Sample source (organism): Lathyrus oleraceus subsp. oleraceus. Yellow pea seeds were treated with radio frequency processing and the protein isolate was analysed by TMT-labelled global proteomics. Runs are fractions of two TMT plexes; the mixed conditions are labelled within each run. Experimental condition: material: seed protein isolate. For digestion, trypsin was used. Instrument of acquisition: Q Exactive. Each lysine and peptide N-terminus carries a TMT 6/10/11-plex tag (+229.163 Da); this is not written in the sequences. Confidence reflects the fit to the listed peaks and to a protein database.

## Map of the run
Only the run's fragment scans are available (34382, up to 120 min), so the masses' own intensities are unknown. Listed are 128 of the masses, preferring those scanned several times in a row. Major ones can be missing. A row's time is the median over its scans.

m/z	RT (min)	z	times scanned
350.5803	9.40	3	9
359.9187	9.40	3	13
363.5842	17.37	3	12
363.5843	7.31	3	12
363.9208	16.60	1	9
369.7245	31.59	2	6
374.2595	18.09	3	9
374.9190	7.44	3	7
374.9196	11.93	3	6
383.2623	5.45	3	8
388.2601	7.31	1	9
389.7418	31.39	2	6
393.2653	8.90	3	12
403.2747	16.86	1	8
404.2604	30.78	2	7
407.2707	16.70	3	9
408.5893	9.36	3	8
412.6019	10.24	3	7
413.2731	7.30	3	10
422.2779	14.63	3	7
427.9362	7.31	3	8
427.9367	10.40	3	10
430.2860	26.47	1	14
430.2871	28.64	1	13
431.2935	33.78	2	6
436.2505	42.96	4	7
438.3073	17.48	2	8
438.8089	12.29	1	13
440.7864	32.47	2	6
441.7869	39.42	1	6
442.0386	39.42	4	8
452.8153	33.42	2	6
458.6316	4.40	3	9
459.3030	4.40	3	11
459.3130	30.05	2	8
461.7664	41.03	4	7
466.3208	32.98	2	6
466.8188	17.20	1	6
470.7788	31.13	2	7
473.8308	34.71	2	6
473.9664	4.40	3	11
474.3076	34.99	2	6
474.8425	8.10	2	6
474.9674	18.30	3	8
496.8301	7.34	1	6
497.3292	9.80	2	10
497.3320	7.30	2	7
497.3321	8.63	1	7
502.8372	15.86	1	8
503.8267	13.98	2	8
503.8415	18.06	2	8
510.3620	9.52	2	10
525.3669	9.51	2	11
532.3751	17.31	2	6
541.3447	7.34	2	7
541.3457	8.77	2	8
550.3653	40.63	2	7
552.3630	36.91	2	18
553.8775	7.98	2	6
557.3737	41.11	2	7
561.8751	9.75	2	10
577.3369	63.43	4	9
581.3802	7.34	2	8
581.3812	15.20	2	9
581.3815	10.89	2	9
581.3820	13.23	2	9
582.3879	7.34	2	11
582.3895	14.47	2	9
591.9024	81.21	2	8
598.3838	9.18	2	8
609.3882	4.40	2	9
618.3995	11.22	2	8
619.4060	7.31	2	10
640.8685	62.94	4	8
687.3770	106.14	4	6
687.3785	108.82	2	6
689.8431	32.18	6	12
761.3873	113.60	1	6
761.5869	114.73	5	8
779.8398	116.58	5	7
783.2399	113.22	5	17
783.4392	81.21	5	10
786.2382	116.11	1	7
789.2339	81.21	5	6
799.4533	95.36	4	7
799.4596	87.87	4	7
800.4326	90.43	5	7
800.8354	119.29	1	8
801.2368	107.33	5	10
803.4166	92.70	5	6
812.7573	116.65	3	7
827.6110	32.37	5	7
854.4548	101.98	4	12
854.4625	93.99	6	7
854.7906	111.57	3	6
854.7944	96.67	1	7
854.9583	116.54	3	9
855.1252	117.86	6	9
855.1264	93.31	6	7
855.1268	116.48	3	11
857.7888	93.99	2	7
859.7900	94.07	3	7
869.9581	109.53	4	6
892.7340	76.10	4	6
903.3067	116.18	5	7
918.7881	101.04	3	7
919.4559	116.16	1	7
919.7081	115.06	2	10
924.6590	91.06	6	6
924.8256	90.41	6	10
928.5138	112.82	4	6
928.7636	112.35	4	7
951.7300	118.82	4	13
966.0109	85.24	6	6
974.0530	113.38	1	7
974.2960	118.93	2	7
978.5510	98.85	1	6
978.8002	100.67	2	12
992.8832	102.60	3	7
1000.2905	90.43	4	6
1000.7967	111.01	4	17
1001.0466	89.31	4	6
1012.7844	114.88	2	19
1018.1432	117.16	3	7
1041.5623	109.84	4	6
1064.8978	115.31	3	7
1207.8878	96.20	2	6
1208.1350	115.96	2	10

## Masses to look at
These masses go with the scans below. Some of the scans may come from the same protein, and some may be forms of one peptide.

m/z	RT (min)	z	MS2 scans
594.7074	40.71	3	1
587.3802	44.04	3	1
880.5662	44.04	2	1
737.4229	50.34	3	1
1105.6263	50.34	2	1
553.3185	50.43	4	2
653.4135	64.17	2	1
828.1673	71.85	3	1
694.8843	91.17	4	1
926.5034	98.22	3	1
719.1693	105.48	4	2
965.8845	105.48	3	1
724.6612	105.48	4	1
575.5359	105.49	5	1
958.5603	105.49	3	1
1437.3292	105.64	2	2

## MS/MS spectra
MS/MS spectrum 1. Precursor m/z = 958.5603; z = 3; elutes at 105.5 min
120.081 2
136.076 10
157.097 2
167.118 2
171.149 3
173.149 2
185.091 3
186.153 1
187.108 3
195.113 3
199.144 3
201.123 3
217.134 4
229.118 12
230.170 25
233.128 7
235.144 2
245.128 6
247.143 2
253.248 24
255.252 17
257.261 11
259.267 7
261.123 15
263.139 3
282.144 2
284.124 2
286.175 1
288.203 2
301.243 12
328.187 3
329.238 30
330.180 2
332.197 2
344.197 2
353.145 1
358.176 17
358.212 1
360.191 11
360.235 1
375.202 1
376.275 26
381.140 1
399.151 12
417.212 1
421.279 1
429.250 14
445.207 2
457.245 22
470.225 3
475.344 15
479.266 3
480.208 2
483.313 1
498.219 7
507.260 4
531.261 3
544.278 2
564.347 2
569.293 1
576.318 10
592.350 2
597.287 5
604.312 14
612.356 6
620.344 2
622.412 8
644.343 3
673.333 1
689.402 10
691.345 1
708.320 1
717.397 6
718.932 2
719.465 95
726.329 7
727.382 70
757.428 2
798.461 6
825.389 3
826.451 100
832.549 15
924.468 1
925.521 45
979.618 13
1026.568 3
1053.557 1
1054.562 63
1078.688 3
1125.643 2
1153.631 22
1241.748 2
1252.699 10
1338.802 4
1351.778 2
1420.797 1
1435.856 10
Possible identities:
- VPGEDVVEVVVSPPYVFLPFVK: firm, 99%
Source protein: Triose-phosphate isomerase (KIW84_057850, A0A9D5ANH2)
Identified fragments: b6 at 826.45; y4 at 719.47; b5 at 727.38; b8 at 1054.56; b7 at 925.52; b1 at 329.24; y1 at 376.28; tag ion at 230.17; b9 at 1153.63; int(PPYV) at 457.25; int(PPY) at 358.18; int(PY) at 261.12; y5 at 832.55; y2 at 475.34; int(PPYVF) at 604.31; y6 at 979.62; int(VE) at 229.12; a1 at 301.24; int(PGED) at 399.15; int(PYV) at 360.19; imm(Y) at 136.08; b10 at 1252.70; y10 at 1435.86; y3 at 622.41; int(PY-CO) at 233.13; int(PGEDV) at 498.22; a6 at 798.46; int(PF) at 245.13; int(PPYVFL) at 717.40; b4 at 612.36; int(PGEDVV) at 597.29; int(PYVF) at 507.26; y9 at 1338.80; int(PF-CO) at 217.13; int(VV) at 199.14; y7 at 1078.69; int(PP) at 195.11; int(VV-CO) at 171.15; a8 at 1026.57; int(SP) at 185.09; int(VE-CO) at 201.12; int(VS) at 187.11; int(VVE) at 328.19; int(YV) at 263.14; int(YV-CO) at 235.14; int(PGE) at 284.12; imm(F) at 120.08; int(SP-CO) at 157.10; int(SPP) at 282.14; int(SPPY) at 445.21; a9 at 1125.64; int(PFV) at 344.20; b11 at 1351.78; int(PP-CO) at 167.12; int(VF) at 247.14; y8 at 1241.75; int(PYVFL) at 620.34; b3 at 483.31; y4²⁺ at 360.24; int(VVS) at 286.18; int(FLP) at 358.21; b12-H2O at 1420.80

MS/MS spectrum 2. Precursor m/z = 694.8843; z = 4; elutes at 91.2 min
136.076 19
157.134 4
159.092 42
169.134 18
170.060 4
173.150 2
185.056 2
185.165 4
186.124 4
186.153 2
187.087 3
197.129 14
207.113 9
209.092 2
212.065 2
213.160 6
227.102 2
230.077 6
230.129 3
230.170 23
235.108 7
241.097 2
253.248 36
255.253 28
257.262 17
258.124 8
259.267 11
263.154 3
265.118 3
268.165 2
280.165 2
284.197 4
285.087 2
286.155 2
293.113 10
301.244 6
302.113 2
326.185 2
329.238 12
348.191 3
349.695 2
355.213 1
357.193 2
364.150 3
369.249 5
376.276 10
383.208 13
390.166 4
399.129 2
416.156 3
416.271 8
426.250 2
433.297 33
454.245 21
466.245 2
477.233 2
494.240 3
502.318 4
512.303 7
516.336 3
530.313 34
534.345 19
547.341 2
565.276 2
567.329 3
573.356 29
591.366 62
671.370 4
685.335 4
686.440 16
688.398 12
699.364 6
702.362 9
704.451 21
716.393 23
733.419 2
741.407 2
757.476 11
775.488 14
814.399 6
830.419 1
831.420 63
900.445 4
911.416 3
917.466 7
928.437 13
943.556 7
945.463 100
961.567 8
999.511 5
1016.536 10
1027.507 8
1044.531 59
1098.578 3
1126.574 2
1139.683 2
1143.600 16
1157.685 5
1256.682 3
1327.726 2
Possible identities:
- VSNWDNVVLAYEPVWAIGTGK: firm, 99%
Source protein: Triose-phosphate isomerase (KIW84_057850, A0A9D5ANH2)
Identified fragments: b6 at 945.46; b5 at 831.42; y4 at 591.37; b7 at 1044.53; imm(W) at 159.09; b3 at 530.31; y2 at 433.30; y4-H2O at 573.36; b4 at 716.39; tag ion at 230.17; y5 at 704.45; int(PVWA) at 454.25; y3 at 534.35; imm(Y) at 136.08; int(PV-CO) at 169.13; y5-H2O at 686.44; b8 at 1143.60; int(PV) at 197.13; y6 at 775.49; int(PVW) at 383.21; b6-NH3 at 928.44; b1 at 329.24; a4 at 688.40; y6-H2O at 757.48; a7 at 1016.54; int(YE) at 293.11; y1 at 376.28; int(AY-CO) at 207.11; b2 at 416.27; int(WA) at 258.12; y7 at 961.57; b7-NH3 at 1027.51; y7-H2O at 943.56; b3-H2O at 512.30; int(AY) at 235.11; a6 at 917.47; int(DN) at 230.08; int(VL) at 213.16; a1 at 301.24; b4-NH3 at 699.36; b5-NH3 at 814.40; y9 at 1157.69; int(VL-CO) at 185.17; a3 at 502.32; int(VLA) at 284.20; int(YEP) at 390.17; b9 at 1256.68; int(WA-CO) at 230.13; y3-H2O at 516.34; int(AYE) at 364.15; int(PVWAI) at 567.33; int(YE-CO) at 265.12; int(LAY) at 348.19; int(NWD) at 416.16; b10 at 1327.73; int(WD) at 302.11; b8-NH3 at 1126.57; y9-H2O at 1139.68; int(LAYE) at 477.23; int(VW) at 286.16; int(EP-H2O) at 209.09; int(VWA) at 357.19; int(EP) at 227.10

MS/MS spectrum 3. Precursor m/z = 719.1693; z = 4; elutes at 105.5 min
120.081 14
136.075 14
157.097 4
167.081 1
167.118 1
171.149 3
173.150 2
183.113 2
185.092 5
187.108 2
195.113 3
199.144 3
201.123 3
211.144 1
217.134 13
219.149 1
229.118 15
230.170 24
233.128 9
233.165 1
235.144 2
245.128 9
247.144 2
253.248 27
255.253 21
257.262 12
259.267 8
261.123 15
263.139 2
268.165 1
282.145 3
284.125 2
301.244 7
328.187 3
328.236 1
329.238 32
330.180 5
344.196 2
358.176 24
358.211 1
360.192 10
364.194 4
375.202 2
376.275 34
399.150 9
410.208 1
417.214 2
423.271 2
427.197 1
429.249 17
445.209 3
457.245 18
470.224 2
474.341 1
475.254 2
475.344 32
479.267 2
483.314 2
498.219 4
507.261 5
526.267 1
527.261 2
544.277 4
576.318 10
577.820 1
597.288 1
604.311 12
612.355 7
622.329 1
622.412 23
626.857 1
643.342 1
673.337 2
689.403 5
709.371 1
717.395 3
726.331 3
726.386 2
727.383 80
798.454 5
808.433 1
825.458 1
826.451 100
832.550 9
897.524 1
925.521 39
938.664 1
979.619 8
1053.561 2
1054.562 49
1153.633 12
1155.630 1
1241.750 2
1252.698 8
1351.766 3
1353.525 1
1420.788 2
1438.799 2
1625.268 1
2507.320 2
Same neutral mass as scan 1, at another charge and at about the same time. Recurring here: scan 1's b10, b11, y1, y2, y3, y5, y6 and y8.
Possible identities:
- VPGEDVVEVVVSPPYVFLPFVK: firm, 99%
Source protein: Triose-phosphate isomerase (KIW84_057850, A0A9D5ANH2)
Identified fragments: b6 at 826.45; b5 at 727.38; b8 at 1054.56; b7 at 925.52; y1 at 376.28; b1 at 329.24; y2 at 475.34; int(PPY) at 358.18; tag ion at 230.17; y3 at 622.41; int(PPYV) at 457.25; int(VE) at 229.12; int(PY) at 261.12; imm(F) at 120.08; imm(Y) at 136.08; int(PF-CO) at 217.13; b9 at 1153.63; int(PPYVF) at 604.31; int(PYV) at 360.19; int(PY-CO) at 233.13; int(PGED) at 399.15; int(PF) at 245.13; y5 at 832.55; b10 at 1252.70; y6 at 979.62; b4 at 612.36; a1 at 301.24; a6 at 798.45; int(PYVF) at 507.26; int(SP) at 185.09; int(PGEDV) at 498.22; int(SP-CO) at 157.10; int(PP) at 195.11; int(VV) at 199.14; int(VE-CO) at 201.12; int(VVE) at 328.19; int(VV-CO) at 171.15; int(SPP) at 282.15; int(SPPY) at 445.21; int(PPYVFL) at 717.40; b11 at 1351.77; b12 at 1438.80; int(VS) at 187.11; int(YV-CO) at 235.14; b3 at 483.31; b12-H2O at 1420.79; y8 at 1241.75; int(YV) at 263.14; int(VF) at 247.14; int(PFV) at 344.20; int(PGE) at 284.13; int(PP-CO) at 167.12; int(VF-CO) at 219.15; int(FLP) at 358.21; int(SP-H2O) at 167.08; int(LP) at 211.14; int(PGEDVV) at 597.29; b6-H2O at 808.43; a7 at 897.52; int(YVF) at 410.21; b5-H2O at 709.37

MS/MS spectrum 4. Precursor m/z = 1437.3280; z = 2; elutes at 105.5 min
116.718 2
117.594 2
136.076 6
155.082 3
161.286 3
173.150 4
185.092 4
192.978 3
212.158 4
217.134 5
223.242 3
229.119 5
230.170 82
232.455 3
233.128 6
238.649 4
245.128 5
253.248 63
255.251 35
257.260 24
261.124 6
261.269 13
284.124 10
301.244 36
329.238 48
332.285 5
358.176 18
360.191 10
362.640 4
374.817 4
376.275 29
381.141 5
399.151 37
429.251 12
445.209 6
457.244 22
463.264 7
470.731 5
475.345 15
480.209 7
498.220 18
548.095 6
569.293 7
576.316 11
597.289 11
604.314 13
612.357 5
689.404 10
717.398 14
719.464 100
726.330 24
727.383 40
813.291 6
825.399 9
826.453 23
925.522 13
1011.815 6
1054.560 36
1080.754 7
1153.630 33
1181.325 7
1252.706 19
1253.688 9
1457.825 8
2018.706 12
Same neutral mass as scan 3, at another charge and at about the same time. The peaks in common include scan 3's b5, b6, b7, b8, b9, b10, y1 and y2.
Possible identities:
- VPGEDVVEVVVSPPYVFLPFVK: firm, 99%
Source protein: Triose-phosphate isomerase (KIW84_057850, A0A9D5ANH2)
Identified fragments: y4 at 719.46; tag ion at 230.17; b1 at 329.24; b5 at 727.38; int(PGED) at 399.15; b8 at 1054.56; a1 at 301.24; b9 at 1153.63; y1 at 376.28; b6 at 826.45; int(PPYV) at 457.24; b10 at 1252.71; int(PGEDV) at 498.22; int(PPY) at 358.18; y2 at 475.35; int(PPYVFL) at 717.40; b7 at 925.52; int(PPYVF) at 604.31; int(PGEDVV) at 597.29; int(PYV) at 360.19; int(PGE) at 284.12; imm(Y) at 136.08; int(SPPY) at 445.21; b4 at 612.36

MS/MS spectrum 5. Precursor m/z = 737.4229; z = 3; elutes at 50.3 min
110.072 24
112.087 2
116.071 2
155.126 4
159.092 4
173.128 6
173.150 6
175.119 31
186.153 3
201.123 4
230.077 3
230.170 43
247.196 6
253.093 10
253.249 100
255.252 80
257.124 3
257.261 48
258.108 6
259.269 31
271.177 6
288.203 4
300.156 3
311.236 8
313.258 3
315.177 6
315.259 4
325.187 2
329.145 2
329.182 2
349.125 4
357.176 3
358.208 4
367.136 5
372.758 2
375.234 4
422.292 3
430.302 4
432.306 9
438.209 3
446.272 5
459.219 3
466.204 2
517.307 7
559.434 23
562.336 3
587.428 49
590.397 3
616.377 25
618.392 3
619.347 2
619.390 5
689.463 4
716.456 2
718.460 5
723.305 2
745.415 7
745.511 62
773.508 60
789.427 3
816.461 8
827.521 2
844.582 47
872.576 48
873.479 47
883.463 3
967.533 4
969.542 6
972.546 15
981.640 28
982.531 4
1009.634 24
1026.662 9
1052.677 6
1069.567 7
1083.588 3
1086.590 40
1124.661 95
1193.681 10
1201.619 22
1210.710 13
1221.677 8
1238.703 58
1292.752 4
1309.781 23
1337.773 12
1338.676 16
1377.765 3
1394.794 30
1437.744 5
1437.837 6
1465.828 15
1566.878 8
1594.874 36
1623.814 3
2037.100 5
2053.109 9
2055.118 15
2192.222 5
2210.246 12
Possible identities:
- KWVHDNVGAEVAASLR: firm, 99%
Source protein: Triose-phosphate isomerase (KIW84_057850, A0A9D5ANH2)
Identified fragments: b5 at 1124.66; a2 at 745.51; b2 at 773.51; b6 at 1238.70; b1 at 587.43; b3 at 872.58; y9 at 873.48; a3 at 844.58; tag ion at 230.17; y11 at 1086.59; b10 at 1594.87; y1 at 175.12; b8 at 1394.79; a4 at 981.64; y6 at 616.38; b4 at 1009.63; imm(H) at 110.07; a7 at 1309.78; a1 at 559.43; y12 at 1201.62; y13 at 1338.68; b9 at 1465.83; y10 at 972.55; a6 at 1210.71; b7 at 1337.77; precursor at 2210.25; int(HD) at 253.09; b6-NH3 at 1221.68; y8 at 816.46; a10 at 1566.88; y7 at 745.42; y11-NH3 at 1069.57; y5 at 517.31; y2-NH3 at 271.18; int(GAE) at 258.11; int(SL-CO) at 173.13; a9 at 1437.84; y4 at 446.27; y14 at 1437.74; int(HDN) at 367.14; y2 at 288.20; y3 at 375.23; imm(W) at 159.09; y3-NH3 at 358.21; int(SL) at 201.12; int(VGAE) at 357.18; b10-NH3²⁺ at 789.43; int(DN) at 230.08; b8-NH3 at 1377.77; int(AEV) at 300.16; y15 at 1623.81; int(DNV) at 329.15; int(VHDN) at 466.20; int(VAAS) at 329.18; imm(R-NH3) at 112.09

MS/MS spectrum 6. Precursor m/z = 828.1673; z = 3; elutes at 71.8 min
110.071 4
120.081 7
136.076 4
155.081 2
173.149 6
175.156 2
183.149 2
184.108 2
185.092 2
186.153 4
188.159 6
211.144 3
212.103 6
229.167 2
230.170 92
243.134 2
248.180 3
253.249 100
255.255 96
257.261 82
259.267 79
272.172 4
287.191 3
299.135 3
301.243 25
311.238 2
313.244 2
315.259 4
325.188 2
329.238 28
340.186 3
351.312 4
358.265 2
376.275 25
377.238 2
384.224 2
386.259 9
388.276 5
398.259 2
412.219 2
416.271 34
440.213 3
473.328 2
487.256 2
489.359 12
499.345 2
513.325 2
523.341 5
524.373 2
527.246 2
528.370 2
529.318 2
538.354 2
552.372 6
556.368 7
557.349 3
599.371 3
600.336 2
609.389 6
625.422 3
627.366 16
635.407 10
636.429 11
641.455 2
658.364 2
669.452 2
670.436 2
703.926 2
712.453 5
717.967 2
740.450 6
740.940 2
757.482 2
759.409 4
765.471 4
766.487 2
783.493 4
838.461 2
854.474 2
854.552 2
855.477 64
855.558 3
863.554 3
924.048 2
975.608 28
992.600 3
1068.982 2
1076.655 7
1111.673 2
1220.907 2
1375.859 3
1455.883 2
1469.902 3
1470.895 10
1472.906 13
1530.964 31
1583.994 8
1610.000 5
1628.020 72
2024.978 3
Possible identities:
- VSPNIDPPKTPLEFLK: firm, 99%
Source protein: ATP synthase subunit delta', mitochondrial (Q41000)
Identified fragments: tag ion at 230.17; y10 at 1628.02; b6 at 855.48; b2 at 416.27; y9 at 1530.96; y6 at 975.61; b1 at 329.24; y1 at 376.28; a1 at 301.24; b4 at 627.37; y2 at 489.36; y3 at 636.43; imm(F) at 120.08; int(PKT) at 556.37; y7 at 1076.66; int(PPK) at 552.37; b5 at 740.45; a2 at 388.28; a5 at 712.45; y10-H2O at 1610.00; y4 at 765.47; int(SPN) at 299.14; a4 at 599.37; int(PNID) at 440.21; int(PLE) at 340.19; int(PPKTPL) at 863.55; b2-H2O at 398.26; int(PNI) at 325.19; int(PLEF) at 487.26; b9²⁺ at 703.93; int(KTPL) at 669.45; y1-H2O at 358.27; int(SPNI) at 412.22; int(PKT-H2O) at 538.35; int(PLEFL) at 600.34; b3 at 513.33

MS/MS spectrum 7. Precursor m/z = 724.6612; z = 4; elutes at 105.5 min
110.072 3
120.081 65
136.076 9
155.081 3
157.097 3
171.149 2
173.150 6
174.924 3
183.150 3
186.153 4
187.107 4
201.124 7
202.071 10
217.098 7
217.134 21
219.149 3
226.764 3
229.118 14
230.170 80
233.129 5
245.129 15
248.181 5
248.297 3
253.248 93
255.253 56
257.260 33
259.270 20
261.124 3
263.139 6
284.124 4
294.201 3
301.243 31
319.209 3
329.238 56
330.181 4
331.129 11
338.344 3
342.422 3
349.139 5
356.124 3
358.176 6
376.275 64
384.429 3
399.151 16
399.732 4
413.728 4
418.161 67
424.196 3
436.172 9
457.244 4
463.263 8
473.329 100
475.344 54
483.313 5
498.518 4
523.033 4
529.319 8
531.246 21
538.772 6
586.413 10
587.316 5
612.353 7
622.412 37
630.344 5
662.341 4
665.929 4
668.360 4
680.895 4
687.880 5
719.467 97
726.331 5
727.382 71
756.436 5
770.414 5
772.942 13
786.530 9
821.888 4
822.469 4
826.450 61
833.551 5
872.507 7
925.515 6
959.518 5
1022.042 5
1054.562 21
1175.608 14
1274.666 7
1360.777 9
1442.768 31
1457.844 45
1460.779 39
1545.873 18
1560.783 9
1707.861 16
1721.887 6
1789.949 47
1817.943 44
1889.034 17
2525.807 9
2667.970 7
Possible identities: unidentified

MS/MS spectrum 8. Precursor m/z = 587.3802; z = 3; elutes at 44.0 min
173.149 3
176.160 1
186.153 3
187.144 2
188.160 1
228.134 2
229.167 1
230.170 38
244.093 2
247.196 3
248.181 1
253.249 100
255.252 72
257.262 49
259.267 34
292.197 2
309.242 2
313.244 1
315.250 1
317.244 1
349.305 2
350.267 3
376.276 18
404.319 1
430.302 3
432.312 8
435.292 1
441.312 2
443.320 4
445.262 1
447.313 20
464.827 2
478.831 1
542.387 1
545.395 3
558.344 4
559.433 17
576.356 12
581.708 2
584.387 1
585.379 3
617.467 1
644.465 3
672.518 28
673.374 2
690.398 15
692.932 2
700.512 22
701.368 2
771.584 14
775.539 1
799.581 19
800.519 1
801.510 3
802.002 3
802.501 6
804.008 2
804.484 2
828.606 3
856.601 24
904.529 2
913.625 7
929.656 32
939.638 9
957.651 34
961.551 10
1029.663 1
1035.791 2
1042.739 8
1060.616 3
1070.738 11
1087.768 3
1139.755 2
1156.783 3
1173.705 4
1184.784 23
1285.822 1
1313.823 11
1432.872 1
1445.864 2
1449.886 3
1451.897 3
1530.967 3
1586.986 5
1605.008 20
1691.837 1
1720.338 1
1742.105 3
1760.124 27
Possible identities:
- KIVGTLNEAK: firm, 99%
Source protein: Triose-phosphate isomerase (KIW84_057850, A0A9D5ANH2)
Identified fragments: tag ion at 230.17; b5 at 957.65; a5 at 929.66; a2 at 672.52; precursor at 1760.12; b4 at 856.60; b7 at 1184.78; b2 at 700.51; y2 at 447.31; b3 at 799.58; y1 at 376.28; a1 at 559.43; y4 at 690.40; a3 at 771.58; y3 at 576.36; b6 at 1070.74; b8 at 1313.82; y7 at 961.55; b5-H2O at 939.64; a6 at 1042.74; y9 at 1173.71; y3-H2O at 558.34; y8 at 1060.62; a7 at 1156.78; a4 at 828.61; precursor-NH3³⁺ at 581.71; y4-NH3 at 673.37; y6 at 904.53; b9²⁺ at 692.93; a8 at 1285.82

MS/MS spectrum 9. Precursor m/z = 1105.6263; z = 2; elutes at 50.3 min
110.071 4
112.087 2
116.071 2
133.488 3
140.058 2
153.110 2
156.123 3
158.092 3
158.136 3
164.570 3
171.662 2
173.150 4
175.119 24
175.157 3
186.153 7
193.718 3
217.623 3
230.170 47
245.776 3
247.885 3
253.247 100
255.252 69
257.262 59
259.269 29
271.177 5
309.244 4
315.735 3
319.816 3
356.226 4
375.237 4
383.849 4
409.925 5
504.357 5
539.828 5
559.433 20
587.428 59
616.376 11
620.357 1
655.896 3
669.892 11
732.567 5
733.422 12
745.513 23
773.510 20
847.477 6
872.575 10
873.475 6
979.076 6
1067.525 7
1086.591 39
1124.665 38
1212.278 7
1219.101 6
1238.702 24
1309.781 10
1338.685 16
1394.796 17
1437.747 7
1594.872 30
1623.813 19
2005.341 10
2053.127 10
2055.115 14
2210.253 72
Same neutral mass as scan 5, in a different charge state and at about the same time. Shared peaks include that scan's y1, y3, y6, y9, y11, y13, y14 and y15.
Possible identities:
- KWVHDNVGAEVAASLR: firm, 99%
Source protein: Triose-phosphate isomerase (KIW84_057850, A0A9D5ANH2)
Identified fragments: precursor at 2210.25; b1 at 587.43; tag ion at 230.17; y11 at 1086.59; b5 at 1124.67; b10 at 1594.87; b6 at 1238.70; y1 at 175.12; a2 at 745.51; a1 at 559.43; b2 at 773.51; y15 at 1623.81; b8 at 1394.80; y13 at 1338.69; b9²⁺ at 733.42; y6 at 616.38; b3 at 872.58; y14 at 1437.75; y9 at 873.48; b11²⁺ at 847.48; y2-NH3 at 271.18; y3 at 375.24; imm(H) at 110.07; y1-NH3 at 158.09; imm(R-NH3) at 112.09

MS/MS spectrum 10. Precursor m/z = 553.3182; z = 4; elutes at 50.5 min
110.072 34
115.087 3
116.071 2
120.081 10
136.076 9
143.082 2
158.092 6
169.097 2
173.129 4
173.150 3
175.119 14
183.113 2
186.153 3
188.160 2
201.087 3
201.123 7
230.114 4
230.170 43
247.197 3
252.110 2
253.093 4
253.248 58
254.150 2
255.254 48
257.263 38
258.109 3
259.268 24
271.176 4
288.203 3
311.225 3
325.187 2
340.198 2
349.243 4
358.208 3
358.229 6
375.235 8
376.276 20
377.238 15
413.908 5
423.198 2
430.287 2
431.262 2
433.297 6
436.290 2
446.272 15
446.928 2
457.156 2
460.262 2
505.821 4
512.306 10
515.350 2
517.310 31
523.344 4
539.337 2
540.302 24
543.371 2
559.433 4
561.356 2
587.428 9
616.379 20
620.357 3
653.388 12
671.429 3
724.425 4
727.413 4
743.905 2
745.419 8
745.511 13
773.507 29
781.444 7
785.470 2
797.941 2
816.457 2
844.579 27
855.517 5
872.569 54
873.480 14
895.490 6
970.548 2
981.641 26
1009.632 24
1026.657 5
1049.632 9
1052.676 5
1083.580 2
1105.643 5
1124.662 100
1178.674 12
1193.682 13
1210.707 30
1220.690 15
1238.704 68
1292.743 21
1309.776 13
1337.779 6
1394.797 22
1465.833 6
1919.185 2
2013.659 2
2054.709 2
Same neutral mass as scan 5, in a different charge state and at about the same time. Recurring here: scan 5's y2, y3, y4, y5, y6, y7, y8 and y9.
Possible identities:
- KWVHDNVGAEVAASLR: firm, 99%
Source protein: Triose-phosphate isomerase (KIW84_057850, A0A9D5ANH2)
Identified fragments: b5 at 1124.66; b6 at 1238.70; b3 at 872.57; tag ion at 230.17; imm(H) at 110.07; y5 at 517.31; a6 at 1210.71; b2 at 773.51; a3 at 844.58; a4 at 981.64; b4 at 1009.63; b8 at 1394.80; y6 at 616.38; y4 at 446.27; b6-H2O at 1220.69; y1 at 175.12; y9 at 873.48; a7 at 1309.78; a2 at 745.51; b1 at 587.43; y7 at 745.42; y3 at 375.24; int(SL) at 201.12; b7 at 1337.78; b9 at 1465.83; y1-NH3 at 158.09; y2-NH3 at 271.18; a1 at 559.43; int(SL-CO) at 173.13; int(AAS) at 230.11; int(HD) at 253.09; y7-H2O at 727.41; int(AE) at 201.09; y3-NH3 at 358.21; y2 at 288.20; int(GAE) at 258.11; int(AA-CO) at 115.09; b10²⁺ at 797.94; int(AA) at 143.08; y8 at 816.46; int(SL-H2O) at 183.11

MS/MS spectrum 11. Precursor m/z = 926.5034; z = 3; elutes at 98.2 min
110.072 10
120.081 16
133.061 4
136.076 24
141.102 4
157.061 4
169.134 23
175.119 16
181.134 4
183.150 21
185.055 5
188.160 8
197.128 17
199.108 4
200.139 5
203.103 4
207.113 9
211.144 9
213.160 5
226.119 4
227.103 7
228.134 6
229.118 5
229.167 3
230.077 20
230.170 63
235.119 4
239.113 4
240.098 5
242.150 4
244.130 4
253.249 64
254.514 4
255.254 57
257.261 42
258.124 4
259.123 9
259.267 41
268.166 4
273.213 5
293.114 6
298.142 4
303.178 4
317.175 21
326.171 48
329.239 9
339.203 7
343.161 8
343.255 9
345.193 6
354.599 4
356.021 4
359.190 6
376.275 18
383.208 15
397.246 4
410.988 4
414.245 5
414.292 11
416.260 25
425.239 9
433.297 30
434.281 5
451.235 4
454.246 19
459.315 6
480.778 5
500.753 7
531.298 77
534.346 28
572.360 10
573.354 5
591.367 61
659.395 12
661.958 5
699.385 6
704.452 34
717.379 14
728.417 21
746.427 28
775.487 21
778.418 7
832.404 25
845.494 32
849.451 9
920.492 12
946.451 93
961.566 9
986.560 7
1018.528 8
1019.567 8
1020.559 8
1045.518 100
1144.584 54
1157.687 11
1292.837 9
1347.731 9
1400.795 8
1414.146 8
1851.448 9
Compared with scan 2, the neutral mass is about 0.98 Da heavier. Shared peaks include that scan's y1, y2, y3, y4, y5, y6, y7 and y9. Moved by the same mass: that scan's b3 to 531.30, b4 to 717.38, b5 to 832.40, b6 to 946.45, b7 to 1045.52.
Possible identities:
- VSN[Deamidated]WDNVVLAYEPVWAIGTGK: firm, 98%
Source protein: Triose-phosphate isomerase (KIW84_057850, A0A9D5ANH2)
Identified fragments: b7 at 1045.52; b6 at 946.45; b3 at 531.30; tag ion at 230.17; y4 at 591.37; b8 at 1144.58; int(EPV) at 326.17; y5 at 704.45; y2 at 433.30; y3 at 534.35; b5 at 832.40; imm(Y) at 136.08; y6 at 775.49; int(PVWA) at 454.25; y1 at 376.28; int(PVW) at 383.21; b4 at 717.38; precursor-H2O³⁺ at 920.49; y9 at 1157.69; y7 at 961.57; b1 at 329.24; y4-H2O at 573.35; int(AIG) at 242.15

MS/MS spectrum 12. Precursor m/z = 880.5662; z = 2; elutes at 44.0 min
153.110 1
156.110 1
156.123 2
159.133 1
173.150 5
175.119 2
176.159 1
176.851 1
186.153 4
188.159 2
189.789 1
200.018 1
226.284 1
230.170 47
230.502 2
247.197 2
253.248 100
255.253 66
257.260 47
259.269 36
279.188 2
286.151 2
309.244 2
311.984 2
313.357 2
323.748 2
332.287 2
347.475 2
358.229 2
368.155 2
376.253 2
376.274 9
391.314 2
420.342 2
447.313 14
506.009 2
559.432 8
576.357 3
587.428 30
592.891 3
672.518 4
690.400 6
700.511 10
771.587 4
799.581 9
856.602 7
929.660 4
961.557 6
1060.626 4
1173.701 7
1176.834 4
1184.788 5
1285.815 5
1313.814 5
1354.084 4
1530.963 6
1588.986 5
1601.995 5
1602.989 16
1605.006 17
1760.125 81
The same neutral mass as scan 8, in a different charge state and at about the same time. The peaks in common include that scan's b8, y1, y2, y3, y4, y7, y8 and y9.
Possible identities:
- KIVGTLNEAK: firm, 99%
Source protein: Triose-phosphate isomerase (KIW84_057850, A0A9D5ANH2)
Identified fragments: precursor at 1760.13; tag ion at 230.17; b1 at 587.43; y2 at 447.31; b2 at 700.51; y1 at 376.27; b3 at 799.58; a1 at 559.43; y9 at 1173.70; b4 at 856.60; y4 at 690.40; y7 at 961.56; b8 at 1313.81; b7 at 1184.79; y8 at 1060.63; a3 at 771.59; a2 at 672.52; b7²⁺ at 592.89; y3 at 576.36

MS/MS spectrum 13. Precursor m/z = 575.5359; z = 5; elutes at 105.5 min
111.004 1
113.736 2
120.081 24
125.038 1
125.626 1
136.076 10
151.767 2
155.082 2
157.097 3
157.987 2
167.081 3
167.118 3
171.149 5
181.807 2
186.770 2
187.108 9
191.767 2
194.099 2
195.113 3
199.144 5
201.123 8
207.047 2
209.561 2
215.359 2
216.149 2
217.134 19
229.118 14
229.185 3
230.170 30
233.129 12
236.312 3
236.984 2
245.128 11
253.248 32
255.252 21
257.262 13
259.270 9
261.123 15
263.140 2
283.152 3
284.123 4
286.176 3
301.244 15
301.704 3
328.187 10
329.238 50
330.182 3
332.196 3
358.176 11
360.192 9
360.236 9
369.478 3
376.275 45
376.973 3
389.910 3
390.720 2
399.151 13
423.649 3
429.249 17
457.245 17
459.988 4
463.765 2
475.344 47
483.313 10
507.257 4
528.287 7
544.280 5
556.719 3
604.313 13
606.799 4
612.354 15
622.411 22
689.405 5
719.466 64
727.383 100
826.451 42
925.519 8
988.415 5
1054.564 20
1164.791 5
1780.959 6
Same neutral mass as scan 4, at another charge and at about the same time. The peaks in common include scan 4's b4, b5, b6, b7, b8, y1, y2 and y4.
Possible identities:
- VPGEDVVEVVVSPPYVFLPFVK: firm, 99%
Source protein: Triose-phosphate isomerase (KIW84_057850, A0A9D5ANH2)
Identified fragments: b5 at 727.38; y4 at 719.47; b1 at 329.24; y2 at 475.34; y1 at 376.28; b6 at 826.45; tag ion at 230.17; imm(F) at 120.08; y3 at 622.41; b8 at 1054.56; int(PF-CO) at 217.13; int(PPYV) at 457.25; a1 at 301.24; int(PY) at 261.12; b4 at 612.35; int(VE) at 229.12; int(PPYVF) at 604.31; int(PGED) at 399.15; int(PY-CO) at 233.13; int(PF) at 245.13; int(PPY) at 358.18; int(VVE) at 328.19; b3 at 483.31; imm(Y) at 136.08; int(VS) at 187.11; int(PYV) at 360.19; y4²⁺ at 360.24; b7 at 925.52; int(VE-CO) at 201.12; int(VV) at 199.14; int(VV-CO) at 171.15; int(PGE) at 284.12; int(PYVF) at 507.26; int(PP-CO) at 167.12; int(PP) at 195.11; int(VVS) at 286.18; int(YV) at 263.14; int(PG) at 155.08

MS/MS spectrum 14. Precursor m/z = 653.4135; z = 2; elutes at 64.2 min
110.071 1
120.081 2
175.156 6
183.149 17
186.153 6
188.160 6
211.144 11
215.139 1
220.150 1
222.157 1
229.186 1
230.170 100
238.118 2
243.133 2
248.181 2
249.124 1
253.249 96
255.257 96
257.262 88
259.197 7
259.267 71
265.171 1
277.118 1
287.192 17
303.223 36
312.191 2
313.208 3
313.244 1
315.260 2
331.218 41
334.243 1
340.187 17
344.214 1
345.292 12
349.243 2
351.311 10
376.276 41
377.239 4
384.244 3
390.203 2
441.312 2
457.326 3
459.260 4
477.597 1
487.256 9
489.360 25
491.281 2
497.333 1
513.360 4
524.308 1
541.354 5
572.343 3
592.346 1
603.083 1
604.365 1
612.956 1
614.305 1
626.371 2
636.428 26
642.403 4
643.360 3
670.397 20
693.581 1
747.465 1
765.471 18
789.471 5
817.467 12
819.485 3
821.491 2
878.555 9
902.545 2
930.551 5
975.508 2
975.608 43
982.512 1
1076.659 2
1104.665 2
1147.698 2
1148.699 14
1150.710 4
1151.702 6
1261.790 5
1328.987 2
Against scan 6, this peptide measures about 1176.67 Da lighter. Shared peaks include that scan's y1, y2, y3, y4 and y6.
Possible identities:
- TPLEFLK: firm, 99%
Source protein: ATP synthase subunit delta', mitochondrial (Q41000)
Identified fragments: tag ion at 230.17; y6 at 975.61; y1 at 376.28; b1 at 331.22; a1 at 303.22; y3 at 636.43; y2 at 489.36; b4 at 670.40; y4 at 765.47; int(PLE) at 340.19; b5 at 817.47; y5 at 878.56; int(PLEF) at 487.26; a5 at 789.47; b6 at 930.55; b3 at 541.35; a3 at 513.36; a4 at 642.40; imm(F) at 120.08; int(LEF) at 390.20; y4-H2O at 747.47

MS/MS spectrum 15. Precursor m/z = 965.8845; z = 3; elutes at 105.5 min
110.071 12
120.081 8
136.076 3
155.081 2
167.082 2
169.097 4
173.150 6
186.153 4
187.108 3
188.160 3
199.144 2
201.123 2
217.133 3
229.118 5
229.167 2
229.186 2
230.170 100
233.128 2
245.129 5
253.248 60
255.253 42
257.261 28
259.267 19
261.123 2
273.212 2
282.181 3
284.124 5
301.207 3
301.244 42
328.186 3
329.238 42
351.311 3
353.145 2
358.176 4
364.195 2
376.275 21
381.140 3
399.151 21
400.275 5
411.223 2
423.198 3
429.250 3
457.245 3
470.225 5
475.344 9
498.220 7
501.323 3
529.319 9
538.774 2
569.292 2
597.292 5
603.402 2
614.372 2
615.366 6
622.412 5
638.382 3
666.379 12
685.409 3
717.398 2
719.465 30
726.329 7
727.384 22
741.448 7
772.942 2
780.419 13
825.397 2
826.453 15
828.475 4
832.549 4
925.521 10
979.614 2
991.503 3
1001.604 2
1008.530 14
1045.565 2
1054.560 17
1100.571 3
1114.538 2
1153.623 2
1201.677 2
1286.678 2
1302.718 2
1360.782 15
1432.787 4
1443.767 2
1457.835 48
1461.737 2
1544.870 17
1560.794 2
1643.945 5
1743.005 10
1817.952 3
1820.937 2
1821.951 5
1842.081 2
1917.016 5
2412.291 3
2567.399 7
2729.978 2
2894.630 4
Possible identities: none found

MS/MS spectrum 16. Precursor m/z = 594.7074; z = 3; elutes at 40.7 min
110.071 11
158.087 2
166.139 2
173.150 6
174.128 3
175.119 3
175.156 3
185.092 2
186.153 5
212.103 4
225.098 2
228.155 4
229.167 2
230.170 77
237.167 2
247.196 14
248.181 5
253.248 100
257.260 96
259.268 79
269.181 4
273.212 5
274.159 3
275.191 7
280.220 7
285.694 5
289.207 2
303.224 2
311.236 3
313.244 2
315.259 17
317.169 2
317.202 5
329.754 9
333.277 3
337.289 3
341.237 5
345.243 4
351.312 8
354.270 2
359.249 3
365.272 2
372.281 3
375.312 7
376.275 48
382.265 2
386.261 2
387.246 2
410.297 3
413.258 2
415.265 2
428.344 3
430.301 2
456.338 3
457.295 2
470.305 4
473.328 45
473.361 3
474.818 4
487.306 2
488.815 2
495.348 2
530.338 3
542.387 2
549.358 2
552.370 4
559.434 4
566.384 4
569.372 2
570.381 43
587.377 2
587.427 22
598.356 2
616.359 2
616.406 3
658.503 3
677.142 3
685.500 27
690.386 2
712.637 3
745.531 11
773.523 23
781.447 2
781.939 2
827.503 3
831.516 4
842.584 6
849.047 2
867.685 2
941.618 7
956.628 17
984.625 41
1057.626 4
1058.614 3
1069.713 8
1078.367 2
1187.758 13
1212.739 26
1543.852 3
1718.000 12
Possible identities:
- KVSPNIDPPK: firm, 99%
Source protein: ATP synthase subunit delta', mitochondrial (Q41000)
Identified fragments: tag ion at 230.17; y1 at 376.28; y2 at 473.33; y3 at 570.38; b5 at 984.63; b7 at 1212.74; b3 at 773.52; b1 at 587.43; a5 at 956.63; a3 at 745.53; y3²⁺ at 285.69; a1 at 559.43; y3-H2O at 552.37; a2 at 658.50; y1-NH3 at 359.25; y2²⁺ at 237.17; b6²⁺ at 549.36

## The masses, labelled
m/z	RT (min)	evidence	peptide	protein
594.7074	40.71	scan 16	KVSPNIDPPK	ATP synthase subunit delta', mitochondrial (Q41000)
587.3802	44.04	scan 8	KIVGTLNEAK	Triose-phosphate isomerase (A0A9D5ANH2)
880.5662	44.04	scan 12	KIVGTLNEAK	Triose-phosphate isomerase (A0A9D5ANH2)
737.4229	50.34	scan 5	KWVHDNVGAEVAASLR	Triose-phosphate isomerase (A0A9D5ANH2)
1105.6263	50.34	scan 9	KWVHDNVGAEVAASLR	Triose-phosphate isomerase (A0A9D5ANH2)
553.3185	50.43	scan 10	KWVHDNVGAEVAASLR	Triose-phosphate isomerase (A0A9D5ANH2)
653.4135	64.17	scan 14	TPLEFLK	ATP synthase subunit delta', mitochondrial (Q41000)
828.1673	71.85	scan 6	VSPNIDPPKTPLEFLK	ATP synthase subunit delta', mitochondrial (Q41000)
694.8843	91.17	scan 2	VSNWDNVVLAYEPVWAIGTGK	Triose-phosphate isomerase (A0A9D5ANH2)
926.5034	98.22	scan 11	VSN[Deamidated]WDNVVLAYEPVWAIGTGK	Triose-phosphate isomerase (A0A9D5ANH2)
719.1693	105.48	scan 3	VPGEDVVEVVVSPPYVFLPFVK	Triose-phosphate isomerase (A0A9D5ANH2)
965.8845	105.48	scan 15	not assigned	-
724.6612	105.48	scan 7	not assigned	-
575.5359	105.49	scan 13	VPGEDVVEVVVSPPYVFLPFVK	Triose-phosphate isomerase (A0A9D5ANH2)
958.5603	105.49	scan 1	VPGEDVVEVVVSPPYVFLPFVK	Triose-phosphate isomerase (A0A9D5ANH2)
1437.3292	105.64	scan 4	VPGEDVVEVVVSPPYVFLPFVK	Triose-phosphate isomerase (A0A9D5ANH2)

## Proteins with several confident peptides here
- Scans 1, 2, 3, 4, 5, 8, 9, 10, 11, 12 and 13: 4 peptides of Triose-phosphate isomerase (KIW84_057850, A0A9D5ANH2). These scans cover residues 22-53, 155-175 and 191-206 of its 252 residues.
- Scans 6, 14 and 16: 3 peptides of ATP synthase subunit delta', mitochondrial (Q41000). These scans cover residues 38-54 of its 197 residues.